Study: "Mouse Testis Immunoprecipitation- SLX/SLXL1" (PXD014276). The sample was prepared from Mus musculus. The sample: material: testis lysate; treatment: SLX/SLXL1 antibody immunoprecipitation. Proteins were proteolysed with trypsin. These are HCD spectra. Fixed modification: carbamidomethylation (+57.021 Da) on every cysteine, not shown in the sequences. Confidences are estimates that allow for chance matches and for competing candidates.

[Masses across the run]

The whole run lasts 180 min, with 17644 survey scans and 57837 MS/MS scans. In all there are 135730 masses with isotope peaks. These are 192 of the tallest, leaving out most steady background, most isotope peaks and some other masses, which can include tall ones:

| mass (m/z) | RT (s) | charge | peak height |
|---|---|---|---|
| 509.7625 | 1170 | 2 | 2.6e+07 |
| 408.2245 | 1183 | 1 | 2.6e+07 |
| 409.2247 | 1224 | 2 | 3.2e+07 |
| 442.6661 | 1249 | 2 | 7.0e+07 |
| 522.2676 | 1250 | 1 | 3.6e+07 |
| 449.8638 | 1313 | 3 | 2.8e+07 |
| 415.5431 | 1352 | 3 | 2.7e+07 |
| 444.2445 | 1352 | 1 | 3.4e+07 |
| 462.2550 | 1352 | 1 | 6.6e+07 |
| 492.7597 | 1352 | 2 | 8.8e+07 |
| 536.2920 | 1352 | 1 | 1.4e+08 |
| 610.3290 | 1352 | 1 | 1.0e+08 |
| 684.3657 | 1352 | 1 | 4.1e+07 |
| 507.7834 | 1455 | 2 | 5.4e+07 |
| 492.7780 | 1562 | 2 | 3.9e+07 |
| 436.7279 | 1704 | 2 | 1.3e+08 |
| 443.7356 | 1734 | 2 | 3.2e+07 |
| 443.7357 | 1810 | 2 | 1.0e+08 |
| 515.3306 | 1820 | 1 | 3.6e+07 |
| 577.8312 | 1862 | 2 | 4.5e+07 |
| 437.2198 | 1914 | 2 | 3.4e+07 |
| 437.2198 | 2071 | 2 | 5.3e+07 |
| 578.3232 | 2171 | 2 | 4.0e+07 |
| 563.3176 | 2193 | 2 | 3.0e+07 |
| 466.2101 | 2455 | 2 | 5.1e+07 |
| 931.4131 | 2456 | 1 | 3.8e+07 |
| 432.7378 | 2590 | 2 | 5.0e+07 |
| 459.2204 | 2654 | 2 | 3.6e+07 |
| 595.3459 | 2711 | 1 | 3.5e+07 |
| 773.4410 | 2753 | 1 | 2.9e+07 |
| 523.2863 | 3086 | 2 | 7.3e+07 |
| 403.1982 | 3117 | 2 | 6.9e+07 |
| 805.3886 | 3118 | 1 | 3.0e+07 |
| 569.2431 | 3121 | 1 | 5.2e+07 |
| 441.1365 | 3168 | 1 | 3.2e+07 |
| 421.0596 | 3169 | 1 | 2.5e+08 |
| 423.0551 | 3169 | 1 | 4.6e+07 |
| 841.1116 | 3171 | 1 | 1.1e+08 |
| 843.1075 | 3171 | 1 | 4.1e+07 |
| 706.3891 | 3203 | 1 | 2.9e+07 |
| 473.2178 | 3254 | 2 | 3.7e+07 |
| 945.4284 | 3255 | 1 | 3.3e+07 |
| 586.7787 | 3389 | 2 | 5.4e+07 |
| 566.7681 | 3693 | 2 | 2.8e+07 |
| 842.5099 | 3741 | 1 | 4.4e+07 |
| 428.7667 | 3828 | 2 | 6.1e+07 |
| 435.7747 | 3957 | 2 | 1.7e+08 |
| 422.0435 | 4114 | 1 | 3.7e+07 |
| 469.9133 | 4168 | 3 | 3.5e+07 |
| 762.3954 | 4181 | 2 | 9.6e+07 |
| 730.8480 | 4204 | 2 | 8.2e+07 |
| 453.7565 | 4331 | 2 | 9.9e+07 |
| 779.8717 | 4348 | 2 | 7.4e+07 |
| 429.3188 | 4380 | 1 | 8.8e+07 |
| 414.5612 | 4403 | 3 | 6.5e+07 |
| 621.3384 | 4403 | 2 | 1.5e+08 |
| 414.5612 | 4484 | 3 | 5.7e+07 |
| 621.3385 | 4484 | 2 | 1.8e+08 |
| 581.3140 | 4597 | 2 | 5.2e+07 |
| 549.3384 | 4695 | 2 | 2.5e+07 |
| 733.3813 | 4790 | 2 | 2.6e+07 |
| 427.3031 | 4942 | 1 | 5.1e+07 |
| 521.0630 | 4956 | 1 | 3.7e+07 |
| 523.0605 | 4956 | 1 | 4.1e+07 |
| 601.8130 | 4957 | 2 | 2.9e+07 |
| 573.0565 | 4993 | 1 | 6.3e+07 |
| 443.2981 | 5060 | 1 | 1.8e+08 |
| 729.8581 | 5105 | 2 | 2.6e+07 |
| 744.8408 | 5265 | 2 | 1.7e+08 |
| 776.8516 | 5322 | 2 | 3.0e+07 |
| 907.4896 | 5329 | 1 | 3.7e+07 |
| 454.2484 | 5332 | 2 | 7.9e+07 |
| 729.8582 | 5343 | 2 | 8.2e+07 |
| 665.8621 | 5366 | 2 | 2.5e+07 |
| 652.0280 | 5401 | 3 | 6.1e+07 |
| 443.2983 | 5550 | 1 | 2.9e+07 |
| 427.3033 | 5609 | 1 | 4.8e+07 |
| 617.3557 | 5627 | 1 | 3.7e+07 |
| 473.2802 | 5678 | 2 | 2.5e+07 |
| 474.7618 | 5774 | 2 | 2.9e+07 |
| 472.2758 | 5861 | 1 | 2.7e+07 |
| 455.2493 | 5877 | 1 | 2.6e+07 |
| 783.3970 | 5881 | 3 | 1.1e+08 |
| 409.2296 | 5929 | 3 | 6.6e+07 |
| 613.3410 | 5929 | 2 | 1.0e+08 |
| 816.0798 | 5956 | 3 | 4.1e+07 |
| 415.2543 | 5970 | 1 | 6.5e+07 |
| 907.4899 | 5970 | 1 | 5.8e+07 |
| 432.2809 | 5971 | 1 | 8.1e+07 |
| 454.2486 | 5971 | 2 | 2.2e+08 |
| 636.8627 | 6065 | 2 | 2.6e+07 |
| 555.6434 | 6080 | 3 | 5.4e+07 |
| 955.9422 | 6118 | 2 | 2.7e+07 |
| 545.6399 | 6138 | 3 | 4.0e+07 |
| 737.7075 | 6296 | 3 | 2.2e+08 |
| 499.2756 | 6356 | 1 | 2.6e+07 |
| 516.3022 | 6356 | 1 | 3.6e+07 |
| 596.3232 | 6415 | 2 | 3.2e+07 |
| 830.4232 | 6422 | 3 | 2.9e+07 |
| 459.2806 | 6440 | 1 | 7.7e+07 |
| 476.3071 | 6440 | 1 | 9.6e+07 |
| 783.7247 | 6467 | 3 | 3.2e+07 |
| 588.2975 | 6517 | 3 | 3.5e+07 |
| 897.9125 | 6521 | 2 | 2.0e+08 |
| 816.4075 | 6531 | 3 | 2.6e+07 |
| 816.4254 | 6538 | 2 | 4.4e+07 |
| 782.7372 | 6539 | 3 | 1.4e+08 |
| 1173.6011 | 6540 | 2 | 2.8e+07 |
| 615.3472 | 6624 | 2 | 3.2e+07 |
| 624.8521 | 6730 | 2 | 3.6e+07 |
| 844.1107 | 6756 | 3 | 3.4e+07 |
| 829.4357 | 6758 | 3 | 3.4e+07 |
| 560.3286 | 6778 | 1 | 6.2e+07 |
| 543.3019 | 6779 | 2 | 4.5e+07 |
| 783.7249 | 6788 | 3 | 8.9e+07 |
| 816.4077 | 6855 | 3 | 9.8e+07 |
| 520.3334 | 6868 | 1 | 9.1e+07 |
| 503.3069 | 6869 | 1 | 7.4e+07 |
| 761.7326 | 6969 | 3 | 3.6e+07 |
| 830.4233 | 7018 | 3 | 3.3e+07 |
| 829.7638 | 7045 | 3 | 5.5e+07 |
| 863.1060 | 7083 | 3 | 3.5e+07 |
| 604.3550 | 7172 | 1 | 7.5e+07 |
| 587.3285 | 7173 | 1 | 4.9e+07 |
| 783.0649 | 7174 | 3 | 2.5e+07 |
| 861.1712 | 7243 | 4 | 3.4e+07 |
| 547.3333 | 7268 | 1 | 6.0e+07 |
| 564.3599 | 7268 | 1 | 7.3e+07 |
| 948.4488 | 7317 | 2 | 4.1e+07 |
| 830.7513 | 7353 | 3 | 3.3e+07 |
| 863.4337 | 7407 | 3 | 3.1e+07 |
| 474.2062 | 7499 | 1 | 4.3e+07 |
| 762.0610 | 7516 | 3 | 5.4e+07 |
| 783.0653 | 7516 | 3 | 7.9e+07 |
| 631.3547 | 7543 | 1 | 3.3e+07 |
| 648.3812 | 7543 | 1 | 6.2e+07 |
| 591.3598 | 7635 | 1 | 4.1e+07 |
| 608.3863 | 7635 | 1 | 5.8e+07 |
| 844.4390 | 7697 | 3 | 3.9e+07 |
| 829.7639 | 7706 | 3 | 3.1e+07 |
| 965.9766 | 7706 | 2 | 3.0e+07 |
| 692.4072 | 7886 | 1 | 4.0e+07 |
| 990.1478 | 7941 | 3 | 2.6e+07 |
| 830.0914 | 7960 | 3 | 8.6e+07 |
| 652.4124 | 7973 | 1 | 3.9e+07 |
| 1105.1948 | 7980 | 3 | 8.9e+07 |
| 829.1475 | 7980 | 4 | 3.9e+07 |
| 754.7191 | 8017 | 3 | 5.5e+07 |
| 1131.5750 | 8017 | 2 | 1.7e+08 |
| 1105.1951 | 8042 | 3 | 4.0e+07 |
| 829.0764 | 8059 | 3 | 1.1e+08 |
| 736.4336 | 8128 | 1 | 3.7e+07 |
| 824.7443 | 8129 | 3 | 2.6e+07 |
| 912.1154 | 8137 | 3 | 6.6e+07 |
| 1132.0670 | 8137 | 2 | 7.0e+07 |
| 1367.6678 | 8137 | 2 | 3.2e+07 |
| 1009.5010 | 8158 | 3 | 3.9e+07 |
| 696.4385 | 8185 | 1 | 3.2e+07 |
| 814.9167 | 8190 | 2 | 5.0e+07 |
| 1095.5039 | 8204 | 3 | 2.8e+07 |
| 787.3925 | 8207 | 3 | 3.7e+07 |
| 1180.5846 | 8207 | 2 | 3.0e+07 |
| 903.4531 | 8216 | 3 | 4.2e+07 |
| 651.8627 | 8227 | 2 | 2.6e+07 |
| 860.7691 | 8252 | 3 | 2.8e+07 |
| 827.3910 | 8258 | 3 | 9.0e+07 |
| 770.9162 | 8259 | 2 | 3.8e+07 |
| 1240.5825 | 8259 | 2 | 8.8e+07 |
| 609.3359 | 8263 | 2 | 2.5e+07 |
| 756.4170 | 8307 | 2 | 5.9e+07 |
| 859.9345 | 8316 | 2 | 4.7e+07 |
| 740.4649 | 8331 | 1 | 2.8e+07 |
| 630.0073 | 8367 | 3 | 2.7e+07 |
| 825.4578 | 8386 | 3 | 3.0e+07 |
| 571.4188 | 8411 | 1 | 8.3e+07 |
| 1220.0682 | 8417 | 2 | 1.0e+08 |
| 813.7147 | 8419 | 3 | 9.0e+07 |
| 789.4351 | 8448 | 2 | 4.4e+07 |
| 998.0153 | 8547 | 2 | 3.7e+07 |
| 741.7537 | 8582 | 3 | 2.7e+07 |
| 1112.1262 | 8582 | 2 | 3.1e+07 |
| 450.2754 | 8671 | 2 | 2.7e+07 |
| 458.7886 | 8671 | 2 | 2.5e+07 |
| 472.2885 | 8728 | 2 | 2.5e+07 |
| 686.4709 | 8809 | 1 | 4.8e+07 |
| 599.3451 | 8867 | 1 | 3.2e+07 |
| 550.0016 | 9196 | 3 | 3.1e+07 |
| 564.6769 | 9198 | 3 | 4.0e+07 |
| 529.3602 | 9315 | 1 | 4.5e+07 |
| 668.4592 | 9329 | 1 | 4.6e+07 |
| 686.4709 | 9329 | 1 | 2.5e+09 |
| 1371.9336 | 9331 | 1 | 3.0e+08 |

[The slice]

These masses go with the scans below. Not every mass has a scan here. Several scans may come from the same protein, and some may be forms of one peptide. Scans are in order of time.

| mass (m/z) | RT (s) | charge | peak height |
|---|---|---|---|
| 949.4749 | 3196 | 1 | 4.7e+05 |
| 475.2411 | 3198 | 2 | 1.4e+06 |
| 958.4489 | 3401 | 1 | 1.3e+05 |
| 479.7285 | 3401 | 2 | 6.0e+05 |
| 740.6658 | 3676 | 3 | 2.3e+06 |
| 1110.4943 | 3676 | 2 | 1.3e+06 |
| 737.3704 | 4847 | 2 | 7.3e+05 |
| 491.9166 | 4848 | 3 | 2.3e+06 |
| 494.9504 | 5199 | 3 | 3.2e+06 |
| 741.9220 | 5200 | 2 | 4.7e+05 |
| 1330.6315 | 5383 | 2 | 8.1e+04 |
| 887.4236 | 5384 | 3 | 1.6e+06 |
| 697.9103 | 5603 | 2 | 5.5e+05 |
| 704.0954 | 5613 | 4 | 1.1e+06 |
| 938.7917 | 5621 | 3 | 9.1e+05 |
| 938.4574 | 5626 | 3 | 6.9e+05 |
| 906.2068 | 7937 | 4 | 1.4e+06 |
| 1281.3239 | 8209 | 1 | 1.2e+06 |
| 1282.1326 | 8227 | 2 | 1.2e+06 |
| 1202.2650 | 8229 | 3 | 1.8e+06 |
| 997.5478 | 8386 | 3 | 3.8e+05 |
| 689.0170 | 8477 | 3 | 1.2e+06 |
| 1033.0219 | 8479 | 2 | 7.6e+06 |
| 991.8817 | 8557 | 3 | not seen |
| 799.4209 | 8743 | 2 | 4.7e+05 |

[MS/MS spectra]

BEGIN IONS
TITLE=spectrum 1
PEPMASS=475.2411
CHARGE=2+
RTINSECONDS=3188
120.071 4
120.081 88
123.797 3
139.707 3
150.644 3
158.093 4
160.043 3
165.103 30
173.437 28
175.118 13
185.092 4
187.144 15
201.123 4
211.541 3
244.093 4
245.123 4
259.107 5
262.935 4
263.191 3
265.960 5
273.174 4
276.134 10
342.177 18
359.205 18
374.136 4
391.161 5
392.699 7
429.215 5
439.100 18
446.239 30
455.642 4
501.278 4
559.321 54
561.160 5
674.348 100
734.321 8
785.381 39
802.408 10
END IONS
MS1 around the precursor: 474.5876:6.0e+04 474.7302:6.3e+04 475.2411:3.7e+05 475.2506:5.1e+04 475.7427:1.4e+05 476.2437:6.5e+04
Sequences that fit:
#1 FQDLSPSR (99%)
Labelled peaks: 120.081 is Imm-F, 158.093 is y1-NH3, 175.118 is y1, 185.092 is int. SP, 201.123 is int. LS, 244.093 is int. QD, 245.123 is y2-NH3, 259.107 is b2-NH3, 276.134 is b2, 342.177 is y3-NH3, 359.205 is y3, 374.136 is b3-NH3, 391.161 is b3, 392.699 is y7-H2O++, 429.215 is y4-NH3, 446.239 is y4, 559.321 is y5, 674.348 is y6, 785.381 is y7-NH3, 802.408 is y7

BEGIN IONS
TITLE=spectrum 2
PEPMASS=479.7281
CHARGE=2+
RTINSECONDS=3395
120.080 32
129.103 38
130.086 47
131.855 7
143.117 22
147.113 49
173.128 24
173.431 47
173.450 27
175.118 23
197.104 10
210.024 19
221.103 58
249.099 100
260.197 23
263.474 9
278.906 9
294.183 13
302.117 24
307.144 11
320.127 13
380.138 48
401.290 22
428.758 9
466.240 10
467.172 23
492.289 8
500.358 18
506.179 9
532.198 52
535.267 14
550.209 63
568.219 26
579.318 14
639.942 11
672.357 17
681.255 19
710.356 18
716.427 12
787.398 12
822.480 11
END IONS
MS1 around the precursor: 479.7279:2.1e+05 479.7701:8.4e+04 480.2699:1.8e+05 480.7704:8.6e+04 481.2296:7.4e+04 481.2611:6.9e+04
Sequences that fit:
#1 [-17.0265]-QHMSTMIK (99%)
Labelled peaks: 129.103 is y1-H2O, 130.086 is y1-NH3, 147.113 is y1, 221.103 is a2, 249.099 is b2, 260.197 is y2, 302.117 is int. MST-H2O, 320.127 is int. MST, 380.138 is b3, 467.172 is b4, 492.289 is y4, 550.209 is b5-H2O, 568.219 is b5, 579.318 is y5, 681.255 is b6-H2O, 710.356 is y6

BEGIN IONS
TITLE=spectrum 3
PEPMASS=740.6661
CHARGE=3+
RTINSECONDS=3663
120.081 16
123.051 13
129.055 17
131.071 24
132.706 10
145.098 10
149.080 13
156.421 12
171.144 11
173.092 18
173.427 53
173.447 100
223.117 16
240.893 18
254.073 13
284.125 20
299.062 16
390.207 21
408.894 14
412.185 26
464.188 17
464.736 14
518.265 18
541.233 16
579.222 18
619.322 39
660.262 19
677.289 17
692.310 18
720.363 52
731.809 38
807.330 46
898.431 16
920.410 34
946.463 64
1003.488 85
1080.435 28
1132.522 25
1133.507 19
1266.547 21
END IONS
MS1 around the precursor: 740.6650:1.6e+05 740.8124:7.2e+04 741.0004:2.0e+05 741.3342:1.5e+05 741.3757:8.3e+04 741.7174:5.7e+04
Sequences that fit:
#1 TAFQDNPGEQEGPETTQSAGR (90%)
Labelled peaks: 120.081 is Imm-F, 145.098 is a2, 173.092 is b2, 284.125 is int. PGE, 390.207 is y4, 412.185 is int. PGEQ, 464.736 is y9-H2O++, 518.265 is y5, 619.322 is y6, 660.262 is b6-NH3, 677.289 is b6, 720.363 is y7, 946.463 is y9, 1003.488 is y10, 1132.522 is y11

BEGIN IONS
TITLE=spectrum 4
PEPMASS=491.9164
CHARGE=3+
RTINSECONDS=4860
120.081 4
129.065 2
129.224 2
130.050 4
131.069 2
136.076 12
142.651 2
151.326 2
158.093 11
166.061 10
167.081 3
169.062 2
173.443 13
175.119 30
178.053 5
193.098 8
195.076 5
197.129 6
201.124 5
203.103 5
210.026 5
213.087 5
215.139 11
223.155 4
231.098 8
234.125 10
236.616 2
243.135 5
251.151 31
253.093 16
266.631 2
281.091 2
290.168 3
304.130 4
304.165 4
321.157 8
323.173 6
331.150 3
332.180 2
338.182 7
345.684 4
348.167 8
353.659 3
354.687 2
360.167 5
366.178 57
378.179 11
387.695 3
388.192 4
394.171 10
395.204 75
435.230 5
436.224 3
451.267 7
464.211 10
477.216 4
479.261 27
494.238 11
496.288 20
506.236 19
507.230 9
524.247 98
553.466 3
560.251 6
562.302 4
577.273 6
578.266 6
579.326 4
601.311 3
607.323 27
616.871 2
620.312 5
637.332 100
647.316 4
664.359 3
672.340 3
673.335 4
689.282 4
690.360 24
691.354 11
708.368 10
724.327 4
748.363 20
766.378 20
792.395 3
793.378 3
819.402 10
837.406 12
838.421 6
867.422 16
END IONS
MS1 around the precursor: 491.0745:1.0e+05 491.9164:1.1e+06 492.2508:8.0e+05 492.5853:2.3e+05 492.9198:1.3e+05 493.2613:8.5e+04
Sequences that fit:
#1 IHDLQTELEGYR (99%)
Labelled peaks: 136.076 is Imm-Y, 158.093 is y1-NH3, 175.119 is y1, 203.103 is int. TE-CO, 213.087 is int. TE-H2O, 215.139 is int. EL-CO, 223.155 is a2, 231.098 is int. TE, 243.135 is int. EL, 251.151 is b2, 253.093 is int. HD, 304.165 is b5++, 321.157 is y2-NH3, 338.182 is y2, 345.684 is b6-H2O++, 348.167 is b3-H2O, 354.687 is b6++, 366.178 is b3, 378.179 is y3-NH3, 395.204 is y3, 451.267 is a4, 479.261 is b4, 494.238 is int. HDLQ, 506.236 is y4-H2O, 524.247 is y4, 579.326 is a5, 607.323 is b5, 637.332 is y5, 690.360 is b6-H2O, 708.368 is b6, 748.363 is y6-H2O, 766.378 is y6, 819.402 is b7-H2O, 837.406 is b7, 867.422 is y7

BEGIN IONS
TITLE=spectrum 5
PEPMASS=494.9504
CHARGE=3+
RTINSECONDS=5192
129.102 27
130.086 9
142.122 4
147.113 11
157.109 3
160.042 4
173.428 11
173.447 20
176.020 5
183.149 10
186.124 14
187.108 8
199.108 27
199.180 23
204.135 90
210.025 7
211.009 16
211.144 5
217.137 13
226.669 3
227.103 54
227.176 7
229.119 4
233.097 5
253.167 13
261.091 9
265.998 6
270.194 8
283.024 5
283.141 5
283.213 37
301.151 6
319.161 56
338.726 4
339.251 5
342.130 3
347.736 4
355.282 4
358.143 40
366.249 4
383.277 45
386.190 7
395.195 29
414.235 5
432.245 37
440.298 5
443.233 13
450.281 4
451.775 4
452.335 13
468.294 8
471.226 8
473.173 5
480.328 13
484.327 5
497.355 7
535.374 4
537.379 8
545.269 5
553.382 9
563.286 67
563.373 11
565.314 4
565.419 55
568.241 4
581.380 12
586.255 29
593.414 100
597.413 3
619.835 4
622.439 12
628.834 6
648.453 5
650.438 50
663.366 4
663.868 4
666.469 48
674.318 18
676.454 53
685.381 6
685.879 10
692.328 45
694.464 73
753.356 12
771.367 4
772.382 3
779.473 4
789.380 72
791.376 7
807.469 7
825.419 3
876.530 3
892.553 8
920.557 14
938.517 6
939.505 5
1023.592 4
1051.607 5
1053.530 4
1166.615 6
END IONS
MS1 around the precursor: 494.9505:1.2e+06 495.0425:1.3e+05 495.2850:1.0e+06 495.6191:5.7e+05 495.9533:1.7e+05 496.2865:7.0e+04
Sequences that fit:
#1 ILRPLTPEMIDGK (99%)
Labelled peaks: 129.102 is y1-H2O, 130.086 is y1-NH3, 147.113 is y1, 183.149 is int. PL-CO, 186.124 is y2-H2O, 187.108 is y2-NH3, 199.108 is int. TP, 199.180 is a2, 204.135 is y2, 211.144 is int. PL, 227.103 is int. PE, 227.176 is b2, 229.119 is int. ID, 233.097 is int. EM-CO, 261.091 is int. EM, 270.194 is int. LR, 301.151 is y3-H2O, 319.161 is y3, 338.726 is b6-H2O++, 347.736 is b6++, 355.282 is a3, 358.143 is int. PEM, 366.249 is b3-NH3, 383.277 is b3, 386.190 is y7-H2O++, 395.195 is y7++, 414.235 is y4-H2O, 432.245 is y4, 451.775 is b8-H2O++, 452.335 is a4, 468.294 is int. RPLT, 471.226 is int. PEMI, 480.328 is b4, 545.269 is y5-H2O, 563.286 is y5, 565.419 is a5, 586.255 is int. PEMID, 593.414 is b5, 619.835 is y11-H2O++, 628.834 is y11++, 666.469 is a6, 674.318 is y6-H2O, 676.454 is b6-H2O, 685.381 is y12++, 685.879 is y12++ 13C, 692.328 is y6, 694.464 is b6, 771.367 is y7-H2O, 789.380 is y7, 920.557 is b8, 1051.607 is b9

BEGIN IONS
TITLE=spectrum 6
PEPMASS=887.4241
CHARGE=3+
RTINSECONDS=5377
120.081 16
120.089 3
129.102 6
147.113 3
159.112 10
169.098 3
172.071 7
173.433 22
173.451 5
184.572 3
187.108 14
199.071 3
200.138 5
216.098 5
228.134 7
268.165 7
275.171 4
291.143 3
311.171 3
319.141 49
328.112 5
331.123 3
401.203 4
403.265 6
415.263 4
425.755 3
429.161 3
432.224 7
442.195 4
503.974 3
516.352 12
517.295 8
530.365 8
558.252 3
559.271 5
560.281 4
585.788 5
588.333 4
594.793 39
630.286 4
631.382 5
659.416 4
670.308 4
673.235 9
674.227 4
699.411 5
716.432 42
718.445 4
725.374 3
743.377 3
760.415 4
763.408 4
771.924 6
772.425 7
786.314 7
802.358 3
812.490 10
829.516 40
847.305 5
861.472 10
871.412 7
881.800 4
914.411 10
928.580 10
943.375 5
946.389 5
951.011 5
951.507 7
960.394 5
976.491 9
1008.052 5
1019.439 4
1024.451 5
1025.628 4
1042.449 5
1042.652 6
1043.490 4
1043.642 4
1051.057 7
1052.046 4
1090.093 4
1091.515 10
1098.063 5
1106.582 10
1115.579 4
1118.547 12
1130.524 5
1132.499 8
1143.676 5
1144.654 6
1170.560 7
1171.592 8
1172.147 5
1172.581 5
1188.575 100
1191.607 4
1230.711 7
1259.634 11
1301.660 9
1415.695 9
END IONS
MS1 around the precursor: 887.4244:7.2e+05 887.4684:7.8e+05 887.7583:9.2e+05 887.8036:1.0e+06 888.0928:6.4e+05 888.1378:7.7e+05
Sequences that fit:
#1 VSVN[+0.9840]GTDQSENINIPDDTEDLKQK (99%)
Labelled peaks: 129.102 is y1-H2O, 147.113 is y1, 159.112 is a2, 169.098 is b2-H2O, 187.108 is b2, 268.165 is b3-H2O, 275.171 is y2, 328.112 is int. PDD, 331.123 is int. DQS, 401.203 is b4, 403.265 is y3, 429.161 is int. PDDT, 516.352 is y4, 559.271 is b6, 585.788 is y10-H2O++, 594.793 is y10++, 631.382 is y5, 673.235 is int. PDDTED, 760.415 is y6, 802.358 is b8, 861.472 is y7, 976.491 is y8, 1091.515 is y9, 1130.524 is y20++, 1170.560 is y10-H2O, 1188.575 is y10, 1301.660 is y11, 1415.695 is y12

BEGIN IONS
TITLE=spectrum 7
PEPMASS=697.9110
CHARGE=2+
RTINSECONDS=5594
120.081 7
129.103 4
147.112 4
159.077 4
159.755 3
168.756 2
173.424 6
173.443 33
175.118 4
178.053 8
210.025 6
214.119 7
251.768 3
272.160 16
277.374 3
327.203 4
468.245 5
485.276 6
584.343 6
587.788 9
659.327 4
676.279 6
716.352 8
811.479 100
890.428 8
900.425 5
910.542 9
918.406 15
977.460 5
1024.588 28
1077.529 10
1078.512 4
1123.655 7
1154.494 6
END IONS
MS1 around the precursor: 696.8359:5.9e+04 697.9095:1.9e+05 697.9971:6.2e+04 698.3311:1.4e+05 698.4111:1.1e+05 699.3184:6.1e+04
Sequences that fit:
#1 SALVNVPAAQAVVR (90%)
Labelled peaks: 159.077 is b2, 175.118 is y1, 214.119 is int. VN, 272.160 is b3, 327.203 is int. LVN, 468.245 is b5-NH3, 485.276 is b5, 584.343 is b6, 811.479 is y8, 910.542 is y9, 1024.588 is y10, 1123.655 is y11

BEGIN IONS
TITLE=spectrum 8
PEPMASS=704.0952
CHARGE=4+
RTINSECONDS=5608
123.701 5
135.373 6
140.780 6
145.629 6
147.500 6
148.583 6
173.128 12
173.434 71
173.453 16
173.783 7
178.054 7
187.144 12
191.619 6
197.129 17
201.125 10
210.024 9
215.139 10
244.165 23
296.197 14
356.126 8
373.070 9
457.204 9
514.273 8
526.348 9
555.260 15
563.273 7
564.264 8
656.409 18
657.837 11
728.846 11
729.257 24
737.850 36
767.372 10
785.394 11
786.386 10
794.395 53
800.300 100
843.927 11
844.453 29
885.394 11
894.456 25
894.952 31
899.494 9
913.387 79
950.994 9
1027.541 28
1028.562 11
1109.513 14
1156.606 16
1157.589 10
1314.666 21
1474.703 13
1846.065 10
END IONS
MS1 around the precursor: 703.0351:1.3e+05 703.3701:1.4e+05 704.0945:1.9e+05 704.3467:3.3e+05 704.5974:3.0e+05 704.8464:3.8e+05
Sequences that fit:
#1 HSQCSEAIITVLCGTEGAQDGLNKPK (99%)
Labelled peaks: 173.128 is int. TV-CO, 187.144 is int. IT-CO, 197.129 is int. IT-H2O, 201.125 is int. TV, 215.139 is int. IT, 244.165 is y2, 356.126 is b6-H2O++, 555.260 is b10-H2O++, 564.264 is b10++, 656.409 is y6, 657.837 is y13++, 728.846 is y14-H2O++, 729.257 is b6, 737.850 is y14++, 785.394 is y15-H2O++, 794.395 is y15++, 800.300 is b7, 843.927 is y16++, 885.394 is b16-NH3++, 894.456 is y17++, 894.952 is y17++ 13C, 899.494 is y8, 913.387 is b8, 950.994 is y18++, 1027.541 is y10, 1109.513 is b10-H2O, 1156.606 is y11, 1314.666 is y13, 1474.703 is y14

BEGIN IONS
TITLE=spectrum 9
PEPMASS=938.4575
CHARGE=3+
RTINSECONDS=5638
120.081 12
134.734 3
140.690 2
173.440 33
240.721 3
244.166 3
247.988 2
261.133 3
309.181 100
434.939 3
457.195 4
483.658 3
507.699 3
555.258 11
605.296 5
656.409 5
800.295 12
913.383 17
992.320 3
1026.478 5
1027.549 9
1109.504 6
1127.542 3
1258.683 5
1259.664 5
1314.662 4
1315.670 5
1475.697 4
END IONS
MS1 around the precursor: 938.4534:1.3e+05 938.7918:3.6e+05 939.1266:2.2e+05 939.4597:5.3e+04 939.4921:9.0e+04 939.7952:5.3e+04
Same neutral mass as scan 8, at another charge. The peaks in common include scan 8's b7, b8, y2, y6, y10 and y13.
Sequences that fit:
#1 HSQCSEAIITVLCGTEGAQDGLNKPK (90%)
Labelled peaks: 244.166 is y2, 457.195 is b8++, 555.258 is b10-H2O++, 656.409 is y6, 800.295 is b7, 913.383 is b8, 1026.478 is b9, 1027.549 is y10, 1109.504 is b10-H2O, 1314.662 is y13, 1315.670 is y13 13C

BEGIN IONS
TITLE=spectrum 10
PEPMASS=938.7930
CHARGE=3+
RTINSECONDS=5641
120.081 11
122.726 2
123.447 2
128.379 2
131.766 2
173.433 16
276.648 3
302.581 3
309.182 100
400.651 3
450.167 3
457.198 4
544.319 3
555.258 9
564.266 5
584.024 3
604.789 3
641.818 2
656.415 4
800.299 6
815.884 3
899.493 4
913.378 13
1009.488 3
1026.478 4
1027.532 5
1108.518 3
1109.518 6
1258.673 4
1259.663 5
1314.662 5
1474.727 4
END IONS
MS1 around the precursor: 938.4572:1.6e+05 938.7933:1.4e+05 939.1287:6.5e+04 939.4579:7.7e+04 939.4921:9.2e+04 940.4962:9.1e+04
Sequences that fit:
#1 HSQCSEAIITVLCGTEGAQDGLNKPK as its M+1 isotope (90%)
Labelled peaks: 400.651 is b7++, 457.198 is b8++, 555.258 is b10-H2O++, 564.266 is b10++, 604.789 is b11-H2O++, 656.415 is y6, 800.299 is b7, 899.493 is y8, 913.378 is b8, 1026.478 is b9, 1109.518 is b10-H2O, 1314.662 is y13

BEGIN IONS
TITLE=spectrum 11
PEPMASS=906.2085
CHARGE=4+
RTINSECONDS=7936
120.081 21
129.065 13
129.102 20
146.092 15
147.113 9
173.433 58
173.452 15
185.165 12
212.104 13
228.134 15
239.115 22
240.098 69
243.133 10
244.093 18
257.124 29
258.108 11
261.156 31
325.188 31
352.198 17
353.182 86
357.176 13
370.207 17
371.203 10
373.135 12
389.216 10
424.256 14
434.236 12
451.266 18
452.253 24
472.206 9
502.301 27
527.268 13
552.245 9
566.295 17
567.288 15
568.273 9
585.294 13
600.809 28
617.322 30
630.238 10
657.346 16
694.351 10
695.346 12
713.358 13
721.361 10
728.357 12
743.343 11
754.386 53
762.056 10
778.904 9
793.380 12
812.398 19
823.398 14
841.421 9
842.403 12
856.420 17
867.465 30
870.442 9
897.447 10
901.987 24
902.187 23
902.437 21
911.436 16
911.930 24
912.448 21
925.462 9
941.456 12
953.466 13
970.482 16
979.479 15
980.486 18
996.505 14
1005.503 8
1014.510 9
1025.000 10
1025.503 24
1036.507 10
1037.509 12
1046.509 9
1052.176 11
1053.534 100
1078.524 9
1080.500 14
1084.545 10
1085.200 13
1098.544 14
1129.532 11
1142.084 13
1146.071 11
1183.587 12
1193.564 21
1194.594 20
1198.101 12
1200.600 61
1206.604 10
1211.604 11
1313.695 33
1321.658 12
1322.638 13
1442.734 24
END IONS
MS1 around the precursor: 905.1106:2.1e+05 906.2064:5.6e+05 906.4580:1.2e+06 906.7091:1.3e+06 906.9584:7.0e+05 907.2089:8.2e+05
Sequences that fit:
#1 QQLVDQEQELQKEQDLNLELFGEIHDLQNK (99%)
Labelled peaks: 120.081 is Imm-F, 129.102 is y1-H2O, 147.113 is y1, 228.134 is int. LN, 239.115 is b2-H2O, 240.098 is b2-NH3, 243.133 is int. EL, 244.093 is int. DQ, 257.124 is b2, 258.108 is int. QE, 261.156 is y2, 352.198 is b3-H2O, 353.182 is b3-NH3, 357.176 is int. QDL, 370.207 is b3, 371.203 is y3-H2O, 373.135 is int. DQE, 389.216 is y3, 434.236 is y7++, 451.266 is b4-H2O, 452.253 is b4-NH3, 472.206 is int. VDQE, 502.301 is y4, 527.268 is y9++, 566.295 is b5-H2O, 567.288 is b5-NH3, 600.809 is y10++, 617.322 is y5, 657.346 is y11++, 694.351 is b6-H2O, 695.346 is b6-NH3, 713.358 is y12-NH3++, 754.386 is y6, 823.398 is b7-H2O, 841.421 is b7, 867.465 is y7, 911.436 is b15-H2O++, 911.930 is b15-NH3++, 979.479 is y8-NH3, 996.505 is y8, 1025.000 is b17-H2O++, 1025.503 is b17-NH3++, 1036.507 is y9-NH3, 1037.509 is y9-NH3 13C, 1053.534 is y9, 1078.524 is b27+++, 1080.500 is b9-H2O, 1142.084 is y19++, 1146.071 is b19-H2O++, 1183.587 is y10-NH3, 1193.564 is b10-H2O, 1200.600 is y10, 1211.604 is b10, 1313.695 is y11, 1321.658 is b11-H2O, 1322.638 is b11-NH3, 1442.734 is y12

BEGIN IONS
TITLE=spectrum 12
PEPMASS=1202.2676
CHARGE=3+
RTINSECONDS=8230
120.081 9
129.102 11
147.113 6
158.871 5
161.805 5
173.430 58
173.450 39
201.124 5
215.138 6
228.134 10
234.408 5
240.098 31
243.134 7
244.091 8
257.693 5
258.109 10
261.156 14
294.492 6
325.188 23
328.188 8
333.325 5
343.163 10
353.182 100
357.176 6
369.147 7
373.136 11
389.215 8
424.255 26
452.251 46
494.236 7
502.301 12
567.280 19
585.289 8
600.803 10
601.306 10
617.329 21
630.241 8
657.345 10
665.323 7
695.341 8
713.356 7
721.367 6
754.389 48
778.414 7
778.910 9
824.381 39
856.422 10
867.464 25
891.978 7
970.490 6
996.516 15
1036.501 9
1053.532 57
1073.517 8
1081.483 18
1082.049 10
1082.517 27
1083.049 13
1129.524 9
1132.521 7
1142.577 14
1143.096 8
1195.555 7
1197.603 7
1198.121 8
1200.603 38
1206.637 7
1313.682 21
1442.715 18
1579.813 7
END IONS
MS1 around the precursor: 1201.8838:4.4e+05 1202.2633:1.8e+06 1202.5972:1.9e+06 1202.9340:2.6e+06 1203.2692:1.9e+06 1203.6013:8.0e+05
Relative to scan 11, the neutral mass is about 17.02 Da lighter. Shared peaks include that scan's y7, y8, y9, y10, y10++, y11, y11++ and y12. Shifted by that mass: scan 11's b2 to 240.098, b3 to 353.182, b7 to 824.381.
Sequences that fit:
#1 [-17.0265]-QQLVDQEQELQKEQDLNLELFGEIHDLQNK (99%)
Labelled peaks: 120.081 is Imm-F, 129.102 is y1-H2O, 147.113 is y1, 215.138 is int. EL-CO, 228.134 is int. LN, 240.098 is b2, 243.134 is int. EL, 258.109 is int. QE, 261.156 is y2, 325.188 is a3, 328.188 is int. LVD, 343.163 is int. VDQ, 353.182 is b3, 357.176 is int. QDL, 373.136 is int. DQE, 389.215 is y3, 424.255 is a4, 452.251 is b4, 494.236 is int. HDLQ, 502.301 is y4, 567.280 is b5, 600.803 is y10++, 601.306 is y10++ 13C, 617.329 is y5, 657.345 is y11++, 695.341 is b6, 713.356 is y12-NH3++, 754.389 is y6, 778.414 is y13++, 778.910 is y13++ 13C, 824.381 is b7, 867.464 is y7, 891.978 is y15++, 996.516 is y8, 1036.501 is y9-NH3, 1053.532 is y9, 1073.517 is b18-NH3++, 1081.483 is b9, 1082.049 is b18++, 1197.603 is y20-NH3++, 1200.603 is y10, 1313.682 is y11, 1442.715 is y12

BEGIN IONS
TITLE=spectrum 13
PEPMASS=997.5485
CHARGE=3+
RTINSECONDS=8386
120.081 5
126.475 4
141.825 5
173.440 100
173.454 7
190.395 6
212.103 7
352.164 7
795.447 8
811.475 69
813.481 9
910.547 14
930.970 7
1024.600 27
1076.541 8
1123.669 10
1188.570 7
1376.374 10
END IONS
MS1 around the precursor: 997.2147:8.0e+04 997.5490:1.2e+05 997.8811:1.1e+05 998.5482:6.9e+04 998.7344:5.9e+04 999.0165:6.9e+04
Sequences that fit:
#1 LILAEAM[+15.9949]MEGLPVPNSALVNVPAAQAVVR as its M+1 isotope (30%)
#2 LILAEAMM[+15.9949]EGLPVPNSALVNVPAAQAVVR as its M+1 isotope (30%)
Localization is not certain.
Labelled peaks, assuming the first: 811.475 is y8, 910.547 is y9, 1024.600 is y10, 1123.669 is y11

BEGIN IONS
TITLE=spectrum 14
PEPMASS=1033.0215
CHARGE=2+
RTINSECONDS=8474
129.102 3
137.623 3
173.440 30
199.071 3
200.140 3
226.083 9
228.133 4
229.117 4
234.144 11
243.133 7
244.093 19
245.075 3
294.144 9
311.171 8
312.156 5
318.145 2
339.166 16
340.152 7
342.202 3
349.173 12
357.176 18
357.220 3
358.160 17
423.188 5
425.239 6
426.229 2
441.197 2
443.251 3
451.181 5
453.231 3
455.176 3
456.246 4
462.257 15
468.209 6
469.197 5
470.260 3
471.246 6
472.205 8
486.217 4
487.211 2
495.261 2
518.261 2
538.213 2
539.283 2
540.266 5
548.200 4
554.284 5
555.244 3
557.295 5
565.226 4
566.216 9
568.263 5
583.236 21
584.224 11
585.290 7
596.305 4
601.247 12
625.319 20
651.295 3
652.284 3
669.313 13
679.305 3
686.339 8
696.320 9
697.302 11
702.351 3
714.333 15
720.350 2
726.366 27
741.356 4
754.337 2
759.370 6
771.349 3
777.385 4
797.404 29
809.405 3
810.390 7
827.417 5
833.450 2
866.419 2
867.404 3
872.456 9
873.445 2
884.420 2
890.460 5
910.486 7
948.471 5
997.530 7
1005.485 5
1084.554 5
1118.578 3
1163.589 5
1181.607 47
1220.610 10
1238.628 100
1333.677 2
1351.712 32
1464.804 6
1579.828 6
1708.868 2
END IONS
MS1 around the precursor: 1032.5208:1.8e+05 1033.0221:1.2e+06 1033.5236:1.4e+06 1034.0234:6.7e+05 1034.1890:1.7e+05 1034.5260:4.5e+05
Sequences that fit:
#1 ENLEDLLGPSSIATYLDSK (99%)
Labelled peaks: 129.102 is y1-H2O, 200.140 is int. NL-CO, 226.083 is b2-H2O, 228.133 is int. NL, 229.117 is int. DL, 234.144 is y2, 243.133 is int. LE, 244.093 is b2, 245.075 is int. ED, 339.166 is b3-H2O, 340.152 is b3-NH3, 342.202 is int. DLL, 349.173 is y3, 357.176 is b3, 358.160 is int. LED, 456.246 is int. PSSIA, 462.257 is y4, 468.209 is b4-H2O, 469.197 is b4-NH3, 471.246 is int. LEDL, 472.205 is int. NLED, 486.217 is b4, 557.295 is int. PSSIAT, 583.236 is b5-H2O, 584.224 is b5-NH3, 601.247 is b5, 625.319 is y5, 686.339 is a6, 696.320 is b6-H2O, 697.302 is b6-NH3, 714.333 is b6, 726.366 is y6, 797.404 is y7, 809.405 is b7-H2O, 810.390 is b7-NH3, 827.417 is b7, 866.419 is b8-H2O, 867.404 is b8-NH3, 910.486 is y8, 997.530 is y9, 1084.554 is y10, 1163.589 is y11-H2O, 1181.607 is y11, 1220.610 is y12-H2O, 1238.628 is y12, 1351.712 is y13, 1464.804 is y14, 1579.828 is y15, 1708.868 is y16

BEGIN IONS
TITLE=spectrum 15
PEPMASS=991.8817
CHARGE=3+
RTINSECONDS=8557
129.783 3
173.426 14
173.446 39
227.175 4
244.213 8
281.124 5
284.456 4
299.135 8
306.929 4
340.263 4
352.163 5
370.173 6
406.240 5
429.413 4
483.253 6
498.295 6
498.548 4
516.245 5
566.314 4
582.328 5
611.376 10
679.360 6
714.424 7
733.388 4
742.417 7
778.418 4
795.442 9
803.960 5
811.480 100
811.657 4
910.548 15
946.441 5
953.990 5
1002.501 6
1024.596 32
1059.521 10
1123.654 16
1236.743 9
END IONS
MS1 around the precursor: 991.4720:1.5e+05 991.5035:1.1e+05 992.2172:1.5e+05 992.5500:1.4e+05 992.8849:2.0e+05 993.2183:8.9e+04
Relative to scan 7, this peptide measures about 1578.82 Da heavier. Recurring here: scan 7's y8, y9, y10 and y11.
Sequences that fit:
#1 LILAEAMMEGLPVPNSALVNVPAAQAVVR (90%)
Labelled peaks: 227.175 is b2, 281.124 is int. PNS-H2O, 299.135 is int. PNS, 340.263 is b3, 370.173 is int. PNSA, 406.240 is y8++, 483.253 is int. PNSAL, 582.328 is int. PNSALV, 611.376 is b6, 714.424 is y7, 742.417 is b7, 811.480 is y8, 910.548 is y9, 1002.501 is b9, 1024.596 is y10, 1059.521 is b10, 1123.654 is y11, 1236.743 is y12

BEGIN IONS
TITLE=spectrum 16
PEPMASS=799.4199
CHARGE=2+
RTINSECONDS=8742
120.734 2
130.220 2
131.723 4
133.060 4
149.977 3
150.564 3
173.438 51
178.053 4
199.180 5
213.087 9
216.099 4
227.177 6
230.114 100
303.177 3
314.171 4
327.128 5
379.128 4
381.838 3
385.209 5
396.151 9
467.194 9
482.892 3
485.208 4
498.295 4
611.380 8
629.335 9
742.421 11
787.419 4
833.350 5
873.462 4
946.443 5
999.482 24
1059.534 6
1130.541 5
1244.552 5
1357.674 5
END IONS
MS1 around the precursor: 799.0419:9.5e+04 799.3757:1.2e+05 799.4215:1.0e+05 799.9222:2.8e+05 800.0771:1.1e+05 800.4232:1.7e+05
Compared with scan 15, this peptide measures about 1375.80 Da lighter. Shared peaks include scan 15's b2, b6, b7 and b10.
Sequences that fit:
#1 LILAEAMMEGLPVPN (99%)
Labelled peaks: 133.060 is y1, 199.180 is a2, 213.087 is y2-NH3, 227.177 is b2, 230.114 is y2, 314.171 is int. LAE, 385.209 is int. LAEA, 611.380 is b6, 742.421 is b7, 873.462 is b8, 1059.534 is b10

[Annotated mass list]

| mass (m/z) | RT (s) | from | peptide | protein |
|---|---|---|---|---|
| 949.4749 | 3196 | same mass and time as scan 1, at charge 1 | FQDLSPSR | Cdk5rap2 |
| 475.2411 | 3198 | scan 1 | FQDLSPSR | Cdk5rap2 |
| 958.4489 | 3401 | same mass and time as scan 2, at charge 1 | [-17.0265]-QHMSTMIK | Cdk5rap2 |
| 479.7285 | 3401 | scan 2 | [-17.0265]-QHMSTMIK | Cdk5rap2 |
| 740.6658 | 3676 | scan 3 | TAFQDNPGEQEGPETTQSAGR | Cdk5rap2 |
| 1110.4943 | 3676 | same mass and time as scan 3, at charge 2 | TAFQDNPGEQEGPETTQSAGR | Cdk5rap2 |
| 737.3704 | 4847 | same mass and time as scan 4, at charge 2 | IHDLQTELEGYR | Cdk5rap2 |
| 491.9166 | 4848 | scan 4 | IHDLQTELEGYR | Cdk5rap2 |
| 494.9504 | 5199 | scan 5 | ILRPLTPEMIDGK | Cdk5rap2 |
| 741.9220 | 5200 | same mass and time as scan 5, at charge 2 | ILRPLTPEMIDGK | Cdk5rap2 |
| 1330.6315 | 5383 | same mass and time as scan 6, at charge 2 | VSVN[+0.9840]GTDQSENINIPDDTEDLKQK | Cdk5rap2 |
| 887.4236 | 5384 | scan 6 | VSVN[+0.9840]GTDQSENINIPDDTEDLKQK | Cdk5rap2 |
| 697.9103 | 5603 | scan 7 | SALVNVPAAQAVVR | Cdk5rap2 |
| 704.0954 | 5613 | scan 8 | HSQCSEAIITVLCGTEGAQDGLNKPK | Cdk5rap2 |
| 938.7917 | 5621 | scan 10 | HSQCSEAIITVLCGTEGAQDGLNKPK as its M+1 isotope | Cdk5rap2 |
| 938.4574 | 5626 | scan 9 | HSQCSEAIITVLCGTEGAQDGLNKPK | Cdk5rap2 |
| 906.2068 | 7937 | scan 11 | QQLVDQEQELQKEQDLNLELFGEIHDLQNK | Cdk5rap2 |
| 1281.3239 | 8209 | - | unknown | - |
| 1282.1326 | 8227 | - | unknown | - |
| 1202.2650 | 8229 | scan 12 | [-17.0265]-QQLVDQEQELQKEQDLNLELFGEIHDLQNK | Cdk5rap2 |
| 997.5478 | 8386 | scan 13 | LILAEAM[+15.9949]MEGLPVPNSALVNVPAAQAVVR as its M+1 isotope (only a guess) | Cdk5rap2, if the peptide is right |
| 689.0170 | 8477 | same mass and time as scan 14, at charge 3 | ENLEDLLGPSSIATYLDSK | Cdk5rap2 |
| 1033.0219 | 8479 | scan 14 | ENLEDLLGPSSIATYLDSK | Cdk5rap2 |
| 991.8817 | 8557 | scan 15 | LILAEAMMEGLPVPNSALVNVPAAQAVVR | Cdk5rap2 |
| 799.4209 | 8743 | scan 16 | LILAEAMMEGLPVPN | Cdk5rap2 |

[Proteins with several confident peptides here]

- Scans 1, 2, 3, 4, 5, 6, 7, 8, 9, 10, 11, 12, 14, 15 and 16: 12 peptides of CDK5 regulatory subunit-associated protein 2 (Cdk5rap2, Q8K389). These scans cover residues 991-1040, 1072-1090, 1097-1132, 1141-1166, 1190-1202, 1209-1246 and 1277-1284 of its 1822 residues. Scan 13 may belong here too.